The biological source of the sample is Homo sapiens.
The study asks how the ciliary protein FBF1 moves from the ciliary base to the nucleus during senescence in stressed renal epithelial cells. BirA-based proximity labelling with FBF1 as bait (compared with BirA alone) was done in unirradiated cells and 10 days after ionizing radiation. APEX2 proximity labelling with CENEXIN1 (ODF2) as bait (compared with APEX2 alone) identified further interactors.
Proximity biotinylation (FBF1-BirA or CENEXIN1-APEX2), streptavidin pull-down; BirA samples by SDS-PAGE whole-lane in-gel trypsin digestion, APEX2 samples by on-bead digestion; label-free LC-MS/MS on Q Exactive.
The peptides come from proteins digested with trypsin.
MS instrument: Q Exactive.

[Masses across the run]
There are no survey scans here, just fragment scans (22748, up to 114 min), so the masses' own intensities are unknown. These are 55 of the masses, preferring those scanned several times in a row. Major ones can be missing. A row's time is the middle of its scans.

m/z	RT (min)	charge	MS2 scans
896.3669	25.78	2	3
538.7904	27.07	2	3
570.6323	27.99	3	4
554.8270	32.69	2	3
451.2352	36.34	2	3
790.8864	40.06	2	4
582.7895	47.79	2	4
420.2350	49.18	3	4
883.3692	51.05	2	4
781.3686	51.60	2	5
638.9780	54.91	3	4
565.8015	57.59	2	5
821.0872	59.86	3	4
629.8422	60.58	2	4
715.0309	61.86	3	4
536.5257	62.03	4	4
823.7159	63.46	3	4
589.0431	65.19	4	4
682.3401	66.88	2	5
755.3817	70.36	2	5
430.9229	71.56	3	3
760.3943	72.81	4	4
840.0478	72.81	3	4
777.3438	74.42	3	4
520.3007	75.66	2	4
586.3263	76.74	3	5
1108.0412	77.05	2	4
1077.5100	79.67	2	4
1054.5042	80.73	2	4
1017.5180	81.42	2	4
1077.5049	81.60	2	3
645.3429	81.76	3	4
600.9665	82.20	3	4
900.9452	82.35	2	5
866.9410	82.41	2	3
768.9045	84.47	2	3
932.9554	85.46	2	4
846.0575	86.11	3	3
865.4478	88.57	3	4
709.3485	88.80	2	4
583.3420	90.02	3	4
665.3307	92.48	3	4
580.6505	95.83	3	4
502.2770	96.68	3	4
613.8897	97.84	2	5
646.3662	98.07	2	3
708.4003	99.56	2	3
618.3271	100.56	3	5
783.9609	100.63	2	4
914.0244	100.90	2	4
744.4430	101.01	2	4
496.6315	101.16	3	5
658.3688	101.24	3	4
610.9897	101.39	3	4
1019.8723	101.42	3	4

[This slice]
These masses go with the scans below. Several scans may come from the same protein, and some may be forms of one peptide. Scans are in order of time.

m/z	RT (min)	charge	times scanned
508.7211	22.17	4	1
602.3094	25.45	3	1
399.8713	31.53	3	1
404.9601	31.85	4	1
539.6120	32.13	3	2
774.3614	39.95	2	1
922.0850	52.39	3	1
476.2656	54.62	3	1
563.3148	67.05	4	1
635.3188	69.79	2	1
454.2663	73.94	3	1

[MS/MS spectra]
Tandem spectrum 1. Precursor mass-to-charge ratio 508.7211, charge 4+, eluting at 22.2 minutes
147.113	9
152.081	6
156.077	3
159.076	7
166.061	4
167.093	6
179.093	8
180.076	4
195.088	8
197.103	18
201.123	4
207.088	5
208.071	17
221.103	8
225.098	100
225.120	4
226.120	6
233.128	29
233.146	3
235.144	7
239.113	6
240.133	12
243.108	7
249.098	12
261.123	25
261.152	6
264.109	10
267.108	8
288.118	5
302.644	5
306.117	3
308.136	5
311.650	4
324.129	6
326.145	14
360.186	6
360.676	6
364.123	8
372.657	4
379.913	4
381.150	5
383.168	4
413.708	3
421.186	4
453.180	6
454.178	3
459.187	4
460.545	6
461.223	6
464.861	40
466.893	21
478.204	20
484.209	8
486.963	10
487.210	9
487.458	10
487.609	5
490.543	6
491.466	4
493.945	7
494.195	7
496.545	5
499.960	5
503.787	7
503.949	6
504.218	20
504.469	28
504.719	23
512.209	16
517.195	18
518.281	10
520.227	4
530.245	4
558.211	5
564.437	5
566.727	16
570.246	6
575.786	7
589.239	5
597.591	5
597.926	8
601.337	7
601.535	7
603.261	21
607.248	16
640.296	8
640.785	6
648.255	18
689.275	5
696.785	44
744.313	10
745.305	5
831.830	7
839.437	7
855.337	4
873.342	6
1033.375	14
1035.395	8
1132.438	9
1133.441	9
Best hit: SHTGEKPYVC(cam)EHEGC(cam)NK, probability 99%
Protein: Zinc finger protein GLI2 (GLI2, P10070) (or a close relative)
Assigned peaks: 147.113 = y1, 261.152 = y2, 421.186 = y3, 478.204 = y4, 607.248 = y5, 744.313 = y6, 372.657 = y6++, 873.342 = y7, 1033.375 = y8, 517.195 = y8++, 1132.438 = y9, 566.727 = y9++, 648.255 = y10++, 696.785 = y11++, 464.861 = y11+++, 603.261 = y15+++, 486.963 = y16++++, 225.098 = b2, 326.145 = b3, 383.168 = b4, 512.209 = b5, 640.296 = b6, 589.239 = y5-H2O, 855.337 = y7-H2O, 558.211 = y9-NH3++, 207.088 = b2-H2O, 308.136 = b3-H2O, 494.195 = b5-H2O, 311.650 = b6-H2O++, 197.103 = a2, 504.218 = parent-H2O++++, 504.469 = parent-NH3++++, 159.076 = int. TG, 221.103 = int. HT-H2O, 233.128 = int. PY-CO, 239.113 = int. HT, 249.098 = int. EH-H2O, 261.123 = int. PY, 267.108 = int. EH, 288.118 = int. TGE, 306.117 = int. HEG-H2O, 324.129 = int. HEG, 487.210 = y16++++ M+1, 487.458 = y16++++ M+2, 504.719 = parent-NH3++++ M+1, 1133.441 = y9 M+1

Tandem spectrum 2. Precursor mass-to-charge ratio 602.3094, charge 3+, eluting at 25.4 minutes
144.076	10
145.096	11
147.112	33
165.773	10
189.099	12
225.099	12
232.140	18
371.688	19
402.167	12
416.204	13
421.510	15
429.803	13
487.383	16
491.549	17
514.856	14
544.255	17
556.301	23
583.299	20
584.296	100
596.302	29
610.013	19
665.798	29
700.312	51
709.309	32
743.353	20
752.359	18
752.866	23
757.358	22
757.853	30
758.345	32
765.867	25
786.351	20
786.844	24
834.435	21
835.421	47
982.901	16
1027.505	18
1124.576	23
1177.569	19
Best hit: RPMQAPPGHDQDSLKK, probability 99%
Protein: Golgi-associated PDZ and coiled-coil motif-containing protein (GOPC, Q9HD26)
Assigned peaks: 147.112 = y1, 1027.505 = y9, 1124.576 = y10, 584.296 = b5, 835.421 = b8, 544.255 = b10++, 665.798 = b12++, 709.309 = b13++, 765.867 = b14++, 700.312 = b13-H2O++, 556.301 = a5, 596.302 = parent-H2O+++

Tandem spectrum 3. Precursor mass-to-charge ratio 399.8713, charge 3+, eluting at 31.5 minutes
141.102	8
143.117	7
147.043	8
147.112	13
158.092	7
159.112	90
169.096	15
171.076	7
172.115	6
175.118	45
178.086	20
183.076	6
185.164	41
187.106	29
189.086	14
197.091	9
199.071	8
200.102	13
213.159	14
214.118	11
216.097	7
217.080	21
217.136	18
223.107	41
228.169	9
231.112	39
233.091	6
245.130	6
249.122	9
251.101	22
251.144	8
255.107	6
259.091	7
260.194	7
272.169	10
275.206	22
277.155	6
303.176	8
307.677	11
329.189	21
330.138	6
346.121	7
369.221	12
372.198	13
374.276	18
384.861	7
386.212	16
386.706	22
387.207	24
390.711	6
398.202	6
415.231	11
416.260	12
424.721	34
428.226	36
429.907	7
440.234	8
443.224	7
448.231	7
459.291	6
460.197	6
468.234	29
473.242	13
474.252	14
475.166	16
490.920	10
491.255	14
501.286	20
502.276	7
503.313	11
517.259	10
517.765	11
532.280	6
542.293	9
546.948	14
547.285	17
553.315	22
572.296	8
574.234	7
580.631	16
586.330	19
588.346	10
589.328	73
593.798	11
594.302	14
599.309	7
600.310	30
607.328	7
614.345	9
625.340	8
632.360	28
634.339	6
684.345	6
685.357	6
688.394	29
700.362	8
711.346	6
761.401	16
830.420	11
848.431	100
Best hit: YSVSEEEVKK, probability 99%
Protein: Uveal autoantigen with coiled-coil domains and ankyrin repeats (UACA, Q9BZF9)
Assigned peaks: 147.112 = y1, 275.206 = y2, 374.276 = y3, 503.313 = y4, 632.360 = y5, 761.401 = y6, 848.431 = y7, 424.721 = y7++, 474.252 = y8++, 517.765 = y9++, 251.101 = b2, 614.345 = y5-H2O, 307.677 = y5-H2O++, 372.198 = y6-H2O++, 830.420 = y7-H2O, 233.091 = b2-H2O, 223.107 = a2, 346.121 = int. SEE, 475.166 = int. SEEE

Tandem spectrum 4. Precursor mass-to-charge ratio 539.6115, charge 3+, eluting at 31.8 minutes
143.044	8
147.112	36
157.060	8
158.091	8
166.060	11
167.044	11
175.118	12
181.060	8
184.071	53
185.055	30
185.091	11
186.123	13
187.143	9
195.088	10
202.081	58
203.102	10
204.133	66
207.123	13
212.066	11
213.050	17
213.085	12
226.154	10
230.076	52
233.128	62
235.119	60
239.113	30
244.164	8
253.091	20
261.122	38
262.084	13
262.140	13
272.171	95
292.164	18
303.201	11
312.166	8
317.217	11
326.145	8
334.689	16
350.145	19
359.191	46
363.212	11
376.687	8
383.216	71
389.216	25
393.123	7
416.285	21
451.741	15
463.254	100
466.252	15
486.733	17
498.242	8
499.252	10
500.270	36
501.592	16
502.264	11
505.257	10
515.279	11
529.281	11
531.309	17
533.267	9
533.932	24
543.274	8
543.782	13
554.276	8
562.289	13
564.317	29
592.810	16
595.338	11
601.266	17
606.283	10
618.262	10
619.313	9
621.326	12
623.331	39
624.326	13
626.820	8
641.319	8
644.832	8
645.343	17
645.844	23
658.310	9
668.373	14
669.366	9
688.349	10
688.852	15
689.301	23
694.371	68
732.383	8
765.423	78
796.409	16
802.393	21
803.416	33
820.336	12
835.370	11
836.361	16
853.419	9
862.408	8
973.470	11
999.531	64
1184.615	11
Best hit: NDPYKPHPHDLVGK, probability 99%
Protein: Proto-oncogene c-Rel (REL, Q04864)
Assigned peaks: 147.112 = y1, 204.133 = y2, 303.201 = y3, 416.285 = y4, 531.309 = y5, 668.373 = y6, 334.689 = y6++, 765.423 = y7, 383.216 = y7++, 451.741 = y8++, 999.531 = y9, 500.270 = y9++, 564.317 = y10++, 645.844 = y11++, 694.371 = y12++, 463.254 = y12+++, 501.592 = y13+++, 230.076 = b2, 601.266 = b10++, 186.123 = y2-H2O, 212.066 = b2-H2O, 213.050 = b2-NH3, 835.370 = b7-NH3, 202.081 = a2, 533.932 = parent-NH3+++, 350.145 = int. PHD, 363.212 = int. KPH, 389.216 = int. PYK, 619.313 = int. PHDLVG, 623.331 = int. PYKPH

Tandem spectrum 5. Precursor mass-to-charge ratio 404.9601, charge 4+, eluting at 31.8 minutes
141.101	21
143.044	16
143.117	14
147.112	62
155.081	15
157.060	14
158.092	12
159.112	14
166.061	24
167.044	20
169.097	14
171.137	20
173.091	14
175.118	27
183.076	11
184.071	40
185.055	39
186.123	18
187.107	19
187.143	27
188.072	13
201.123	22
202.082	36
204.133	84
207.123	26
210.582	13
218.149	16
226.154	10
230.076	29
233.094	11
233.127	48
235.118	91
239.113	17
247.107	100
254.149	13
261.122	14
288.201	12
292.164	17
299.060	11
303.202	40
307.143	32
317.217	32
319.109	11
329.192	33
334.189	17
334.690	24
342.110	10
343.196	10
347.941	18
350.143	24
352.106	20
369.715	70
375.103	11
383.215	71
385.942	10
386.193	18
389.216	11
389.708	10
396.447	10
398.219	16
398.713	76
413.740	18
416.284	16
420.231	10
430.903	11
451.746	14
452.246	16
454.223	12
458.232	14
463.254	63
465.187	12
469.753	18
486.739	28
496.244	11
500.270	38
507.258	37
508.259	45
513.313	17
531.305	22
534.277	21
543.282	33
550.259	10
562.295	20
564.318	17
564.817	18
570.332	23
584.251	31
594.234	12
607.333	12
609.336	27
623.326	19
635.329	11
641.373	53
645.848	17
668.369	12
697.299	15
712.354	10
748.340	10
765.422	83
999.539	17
The same neutral mass as scan 4, in a different charge state and at about the same time. The peaks in common include that scan's y7, y7++, y8++, y9, y9++, y10++, y11++ and y12+++.
Best hit: NDPYKPHPHDLVGK, probability 99%
Protein: Proto-oncogene c-Rel (REL, Q04864)
Assigned peaks: 147.112 = y1, 204.133 = y2, 303.202 = y3, 416.284 = y4, 531.305 = y5, 668.369 = y6, 334.690 = y6++, 765.422 = y7, 383.215 = y7++, 451.746 = y8++, 999.539 = y9, 500.270 = y9++, 564.318 = y10++, 645.848 = y11++, 430.903 = y11+++, 463.254 = y12+++, 230.076 = b2, 186.123 = y2-H2O, 187.107 = y2-NH3, 202.082 = a2, 350.143 = int. PHD, 389.216 = int. PYK, 562.295 = int. PHDLV, 623.326 = int. PYKPH, 452.246 = y8++ M+1, 564.817 = y10++ M+1

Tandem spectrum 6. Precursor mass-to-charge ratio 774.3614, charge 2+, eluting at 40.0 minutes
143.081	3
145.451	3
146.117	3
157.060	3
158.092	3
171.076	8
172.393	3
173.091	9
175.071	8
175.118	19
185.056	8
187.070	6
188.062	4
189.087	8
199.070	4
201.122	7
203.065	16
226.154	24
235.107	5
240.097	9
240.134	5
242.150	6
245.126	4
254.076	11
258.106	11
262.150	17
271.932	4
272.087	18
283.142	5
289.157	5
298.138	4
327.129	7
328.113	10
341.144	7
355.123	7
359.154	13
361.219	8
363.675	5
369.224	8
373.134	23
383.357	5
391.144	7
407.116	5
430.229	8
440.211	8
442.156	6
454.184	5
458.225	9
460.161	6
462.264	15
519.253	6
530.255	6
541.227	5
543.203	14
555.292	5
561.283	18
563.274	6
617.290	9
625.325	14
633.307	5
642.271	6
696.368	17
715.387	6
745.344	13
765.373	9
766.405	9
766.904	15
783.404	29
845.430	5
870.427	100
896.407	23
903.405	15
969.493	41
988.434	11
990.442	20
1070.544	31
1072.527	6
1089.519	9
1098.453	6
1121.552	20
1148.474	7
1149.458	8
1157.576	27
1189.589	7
Best hit: DSSTSTVSSAYTVSR, probability 99%
Protein: Zinc finger protein GLI2 (GLI2, P10070)
Assigned peaks: 175.118 = y1, 262.150 = y2, 361.219 = y3, 462.264 = y4, 625.325 = y5, 696.368 = y6, 783.404 = y7, 870.427 = y8, 969.493 = y9, 1070.544 = y10, 1157.576 = y11, 203.065 = b2, 391.144 = b4, 158.092 = y1-NH3, 245.126 = y2-NH3, 185.056 = b2-H2O, 272.087 = b3-H2O, 373.134 = b4-H2O, 460.161 = b5-H2O, 175.071 = a2, 171.076 = int. ST-H2O, 189.087 = int. ST, 201.122 = int. TV, 235.107 = int. AY

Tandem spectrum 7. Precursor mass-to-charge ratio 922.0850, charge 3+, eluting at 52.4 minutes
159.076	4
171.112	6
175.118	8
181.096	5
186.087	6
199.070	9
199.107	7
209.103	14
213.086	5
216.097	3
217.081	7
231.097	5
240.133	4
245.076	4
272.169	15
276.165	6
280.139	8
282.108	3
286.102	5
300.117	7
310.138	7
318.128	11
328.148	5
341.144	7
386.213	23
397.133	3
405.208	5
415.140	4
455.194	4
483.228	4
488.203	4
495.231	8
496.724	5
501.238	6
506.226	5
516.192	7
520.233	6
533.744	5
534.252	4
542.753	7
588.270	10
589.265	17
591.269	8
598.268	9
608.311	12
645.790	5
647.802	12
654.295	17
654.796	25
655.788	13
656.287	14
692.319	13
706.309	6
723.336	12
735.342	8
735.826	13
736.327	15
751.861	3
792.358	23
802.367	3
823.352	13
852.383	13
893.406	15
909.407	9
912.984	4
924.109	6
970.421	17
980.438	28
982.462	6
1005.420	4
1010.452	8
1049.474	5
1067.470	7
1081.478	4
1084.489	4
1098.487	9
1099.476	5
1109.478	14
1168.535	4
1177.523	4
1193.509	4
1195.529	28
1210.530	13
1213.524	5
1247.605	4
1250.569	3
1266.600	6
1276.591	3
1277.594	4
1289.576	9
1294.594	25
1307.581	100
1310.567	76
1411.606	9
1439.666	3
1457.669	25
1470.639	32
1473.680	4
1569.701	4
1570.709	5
Best hit: AHASGALDEGTGQVYPTESTGFSDNPR, probability 99%
Protein: Zinc finger protein GLI2 (GLI2, P10070)
Assigned peaks: 175.118 = y1, 272.169 = y2, 386.213 = y3, 501.238 = y4, 588.270 = y5, 735.342 = y6, 792.358 = y7, 893.406 = y8, 980.438 = y9, 1109.478 = y10, 1210.530 = y11, 1307.581 = y12, 654.295 = y12++, 1470.639 = y13, 735.826 = y13++, 1569.701 = y14, 209.103 = b2, 280.139 = b3, 495.231 = b6, 608.311 = b7, 723.336 = b8, 852.383 = b9, 909.407 = b10, 1010.452 = b11, 1067.470 = b12, 1195.529 = b13, 598.268 = b13++, 1294.594 = b14, 647.802 = b14++, 1457.669 = b15, 483.228 = y4-H2O, 1193.509 = y11-NH3, 1289.576 = y12-H2O, 645.790 = y12-NH3++, 496.724 = b11-H2O++, 1177.523 = b13-H2O, 589.265 = b13-H2O++, 1276.591 = b14-H2O, 1439.666 = b15-H2O, 1266.600 = a14, 159.076 = int. AS, 171.112 = int. PT-CO, 181.096 = int. PT-H2O, 186.087 = int. GQ, 199.070 = int. ES-H2O, 199.107 = int. PT, 213.086 = int. TE-H2O, 216.097 = int. ASG, 217.081 = int. ES, 231.097 = int. TE, 245.076 = int. DE, 300.117 = int. TES-H2O, 310.138 = int. PTE-H2O, 318.128 = int. TES, 328.148 = int. PTE, 654.796 = y12++ M+1, 736.327 = y13++ M+1, 1277.594 = b14-H2O M+1, 1570.709 = y14 M+1

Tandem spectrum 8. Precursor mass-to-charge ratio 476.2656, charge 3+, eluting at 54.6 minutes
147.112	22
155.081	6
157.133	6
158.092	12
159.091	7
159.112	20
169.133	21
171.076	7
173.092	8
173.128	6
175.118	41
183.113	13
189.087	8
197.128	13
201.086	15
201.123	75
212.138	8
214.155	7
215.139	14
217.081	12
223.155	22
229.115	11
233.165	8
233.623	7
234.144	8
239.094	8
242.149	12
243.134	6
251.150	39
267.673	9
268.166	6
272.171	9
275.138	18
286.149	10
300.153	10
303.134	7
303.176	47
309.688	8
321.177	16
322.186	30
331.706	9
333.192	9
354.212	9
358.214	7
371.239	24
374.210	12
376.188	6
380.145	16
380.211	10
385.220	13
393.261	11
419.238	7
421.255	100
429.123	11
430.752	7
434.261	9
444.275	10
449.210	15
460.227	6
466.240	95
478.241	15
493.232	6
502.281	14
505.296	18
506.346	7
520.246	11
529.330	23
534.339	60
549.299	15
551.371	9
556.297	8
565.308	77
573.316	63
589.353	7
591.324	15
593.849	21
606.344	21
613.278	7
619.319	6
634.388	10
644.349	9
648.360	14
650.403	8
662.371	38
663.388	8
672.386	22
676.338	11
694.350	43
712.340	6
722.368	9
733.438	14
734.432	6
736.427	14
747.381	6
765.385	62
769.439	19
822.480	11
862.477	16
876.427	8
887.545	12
Best hit: HIAVLQAEVYGAR, probability 99%
Protein: Golgi-associated PDZ and coiled-coil motif-containing protein (GOPC, Q9HD26)
Assigned peaks: 175.118 = y1, 303.176 = y3, 466.240 = y4, 233.623 = y4++, 565.308 = y5, 694.350 = y6, 765.385 = y7, 251.150 = b2, 322.186 = b3, 421.255 = b4, 534.339 = b5, 267.673 = b5++, 331.706 = b6++, 733.438 = b7, 862.477 = b8, 158.092 = y1-NH3, 286.149 = y3-NH3, 449.210 = y4-NH3, 676.338 = y6-H2O, 747.381 = y7-H2O, 358.214 = b7-H2O++, 223.155 = a2, 393.261 = a4, 506.346 = a5, 173.092 = int. AE-CO, 201.086 = int. AE, 214.155 = int. LQ-CO, 242.149 = int. LQ, 300.153 = int. AEV

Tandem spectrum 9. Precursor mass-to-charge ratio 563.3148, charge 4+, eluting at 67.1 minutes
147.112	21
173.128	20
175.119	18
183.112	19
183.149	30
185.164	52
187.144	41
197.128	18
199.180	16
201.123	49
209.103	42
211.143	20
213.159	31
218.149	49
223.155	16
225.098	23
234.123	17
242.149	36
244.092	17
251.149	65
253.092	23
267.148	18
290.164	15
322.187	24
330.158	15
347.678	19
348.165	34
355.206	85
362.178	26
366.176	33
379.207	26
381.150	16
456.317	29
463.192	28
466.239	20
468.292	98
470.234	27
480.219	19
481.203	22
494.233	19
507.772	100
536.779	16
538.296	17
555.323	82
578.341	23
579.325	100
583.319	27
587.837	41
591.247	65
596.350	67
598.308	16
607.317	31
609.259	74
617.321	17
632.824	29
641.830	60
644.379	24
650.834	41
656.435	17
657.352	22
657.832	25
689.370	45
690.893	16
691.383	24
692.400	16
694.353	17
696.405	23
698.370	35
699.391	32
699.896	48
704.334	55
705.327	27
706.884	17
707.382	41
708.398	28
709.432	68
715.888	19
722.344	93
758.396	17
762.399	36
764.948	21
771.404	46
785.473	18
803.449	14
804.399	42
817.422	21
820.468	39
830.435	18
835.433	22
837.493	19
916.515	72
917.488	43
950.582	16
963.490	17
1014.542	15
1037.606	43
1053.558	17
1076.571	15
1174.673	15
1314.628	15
Best hit: EVHDQLLQLHSIQLQLHAK, probability 99%
Protein: Golgi-associated PDZ and coiled-coil motif-containing protein (GOPC, Q9HD26)
Assigned peaks: 147.112 = y1, 218.149 = y2, 355.206 = y3, 468.292 = y4, 596.350 = y5, 709.432 = y6, 837.493 = y7, 950.582 = y8, 1037.606 = y9, 1174.673 = y10, 587.837 = y10++, 644.379 = y11++, 764.948 = y13++, 366.176 = b3, 481.203 = b4, 609.259 = b5, 722.344 = b6, 835.433 = b7, 963.490 = b8, 1076.571 = b9, 607.317 = b10++, 650.834 = b11++, 707.382 = b12++, 771.404 = b13++, 579.325 = y5-NH3, 290.164 = y5-NH3++, 692.400 = y6-NH3, 820.468 = y7-NH3, 699.896 = y12-NH3++, 348.165 = b3-H2O, 463.192 = b4-H2O, 591.247 = b5-H2O, 704.334 = b6-H2O, 817.422 = b7-H2O, 598.308 = b10-H2O++, 641.830 = b11-H2O++, 698.370 = b12-H2O++, 762.399 = b13-H2O++, 201.123 = a2, 694.353 = a6, 209.103 = int. HA, 223.155 = int. LH-CO, 225.098 = int. HS, 242.149 = int. QL, 244.092 = int. DQ, 251.149 = int. LH, 253.092 = int. HD, 322.187 = int. LHA, 379.207 = int. QLH, 381.150 = int. HDQ, 466.239 = int. QLHS, 480.219 = int. VHDQ, 494.233 = int. HDQL

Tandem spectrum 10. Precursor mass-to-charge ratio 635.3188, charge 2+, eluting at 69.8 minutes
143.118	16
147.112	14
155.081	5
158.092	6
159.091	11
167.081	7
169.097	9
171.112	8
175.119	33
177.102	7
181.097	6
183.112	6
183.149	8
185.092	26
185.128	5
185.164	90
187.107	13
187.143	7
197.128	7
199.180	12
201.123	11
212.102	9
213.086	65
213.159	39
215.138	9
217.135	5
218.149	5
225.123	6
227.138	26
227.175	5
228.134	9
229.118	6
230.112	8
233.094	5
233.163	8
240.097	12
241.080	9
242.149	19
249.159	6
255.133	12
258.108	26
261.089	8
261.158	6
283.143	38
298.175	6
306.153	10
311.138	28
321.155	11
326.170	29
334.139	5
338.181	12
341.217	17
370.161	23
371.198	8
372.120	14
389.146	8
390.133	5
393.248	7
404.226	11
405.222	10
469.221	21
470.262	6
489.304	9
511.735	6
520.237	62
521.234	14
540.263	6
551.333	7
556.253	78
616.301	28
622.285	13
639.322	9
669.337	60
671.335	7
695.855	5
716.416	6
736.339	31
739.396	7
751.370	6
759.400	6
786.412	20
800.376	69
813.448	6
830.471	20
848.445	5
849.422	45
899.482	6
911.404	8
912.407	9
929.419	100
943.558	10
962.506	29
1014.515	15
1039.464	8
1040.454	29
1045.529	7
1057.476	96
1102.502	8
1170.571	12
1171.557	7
Best hit: VLQEMLSMYR, probability 99%
Protein: ADP-ribosylation factor-binding protein GGA2 (GGA2, Q9UJY4)
Assigned peaks: 175.119 = y1, 338.181 = y2, 469.221 = y3, 556.253 = y4, 669.337 = y5, 800.376 = y6, 929.419 = y7, 1057.476 = y8, 1170.571 = y9, 213.159 = b2, 341.217 = b3, 470.262 = b4, 158.092 = y1-NH3, 321.155 = y2-NH3, 326.170 = y5-H2O++, 911.404 = y7-H2O, 1039.464 = y8-H2O, 1040.454 = y8-NH3, 520.237 = y8-H2O++, 185.164 = a2, 183.112 = int. LS-H2O, 201.123 = int. LS, 230.112 = int. QE-CO, 233.094 = int. EM-CO, 240.097 = int. QE-H2O, 242.149 = int. LQ, 258.108 = int. QE, 261.089 = int. EM, 389.146 = int. QEM, 912.407 = y7-H2O M+1

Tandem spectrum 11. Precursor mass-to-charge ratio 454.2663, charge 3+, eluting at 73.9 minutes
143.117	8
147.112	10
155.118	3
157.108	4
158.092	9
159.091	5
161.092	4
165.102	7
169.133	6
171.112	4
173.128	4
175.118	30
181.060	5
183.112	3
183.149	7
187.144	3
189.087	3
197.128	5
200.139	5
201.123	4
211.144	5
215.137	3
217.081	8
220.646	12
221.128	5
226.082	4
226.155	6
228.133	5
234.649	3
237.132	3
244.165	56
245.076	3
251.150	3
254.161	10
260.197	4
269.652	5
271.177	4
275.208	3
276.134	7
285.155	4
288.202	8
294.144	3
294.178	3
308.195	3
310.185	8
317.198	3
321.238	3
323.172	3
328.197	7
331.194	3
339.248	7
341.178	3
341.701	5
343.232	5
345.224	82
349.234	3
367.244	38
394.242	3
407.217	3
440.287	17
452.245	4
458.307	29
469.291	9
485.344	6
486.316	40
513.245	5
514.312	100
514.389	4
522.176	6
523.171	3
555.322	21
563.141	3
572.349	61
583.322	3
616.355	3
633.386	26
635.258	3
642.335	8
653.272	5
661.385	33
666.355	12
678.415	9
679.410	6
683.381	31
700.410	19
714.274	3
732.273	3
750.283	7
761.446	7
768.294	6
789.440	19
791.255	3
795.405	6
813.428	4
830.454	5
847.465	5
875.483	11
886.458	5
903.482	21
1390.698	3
Best hit: RPLFFQNLGIR, probability 99%
Protein: Proto-oncogene c-Rel (REL, Q04864)
Assigned peaks: 175.118 = y1, 288.202 = y2, 345.224 = y3, 458.307 = y4, 572.349 = y5, 700.410 = y6, 254.161 = b2, 367.244 = b3, 514.312 = b4, 661.385 = b5, 331.194 = b5++, 789.440 = b6, 903.482 = b7, 452.245 = b7++, 157.108 = y1-H2O, 158.092 = y1-NH3, 271.177 = y2-NH3, 328.197 = y3-NH3, 555.322 = y5-NH3, 683.381 = y6-NH3, 830.454 = y7-NH3, 237.132 = b2-NH3, 349.234 = b3-H2O, 886.458 = b7-NH3, 339.248 = a3, 486.316 = a4, 633.386 = a5, 761.446 = a6, 875.483 = a7, 143.117 = int. LG-CO, 171.112 = int. LG, 183.149 = int. PL-CO, 200.139 = int. NL-CO, 211.144 = int. PL, 228.133 = int. NL, 276.134 = int. FQ, 285.155 = int. NLG

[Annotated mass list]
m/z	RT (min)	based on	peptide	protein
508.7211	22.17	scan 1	SHTGEKPYVC(cam)EHEGC(cam)NK	GLI2 (or a close relative)
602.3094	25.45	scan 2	RPMQAPPGHDQDSLKK	GOPC
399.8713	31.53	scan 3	YSVSEEEVKK	UACA
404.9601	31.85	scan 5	NDPYKPHPHDLVGK	REL
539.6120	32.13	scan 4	NDPYKPHPHDLVGK	REL
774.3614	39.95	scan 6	DSSTSTVSSAYTVSR	GLI2
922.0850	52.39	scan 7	AHASGALDEGTGQVYPTESTGFSDNPR	GLI2
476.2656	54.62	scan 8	HIAVLQAEVYGAR	GOPC
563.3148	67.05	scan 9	EVHDQLLQLHSIQLQLHAK	GOPC
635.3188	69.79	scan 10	VLQEMLSMYR	GGA2
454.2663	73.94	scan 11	RPLFFQNLGIR	REL

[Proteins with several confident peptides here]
- Scans 1, 6 and 7: 3 peptides of Zinc finger protein GLI2 (GLI2, P10070). These scans cover residues 526-542, 807-821 and 1072-1098 of its 1586 residues. 1 of the peptides could also come from a close relative.
- Scans 2, 8 and 9: 3 peptides of Golgi-associated PDZ and coiled-coil motif-containing protein (GOPC, Q9HD26). These scans cover residues 118-136, 192-204 and 264-279 of its 462 residues.
- Scans 4, 5 and 11: 2 peptides of Proto-oncogene c-Rel (REL, Q04864). These scans cover residues 69-82 and 98-108 of its 619 residues.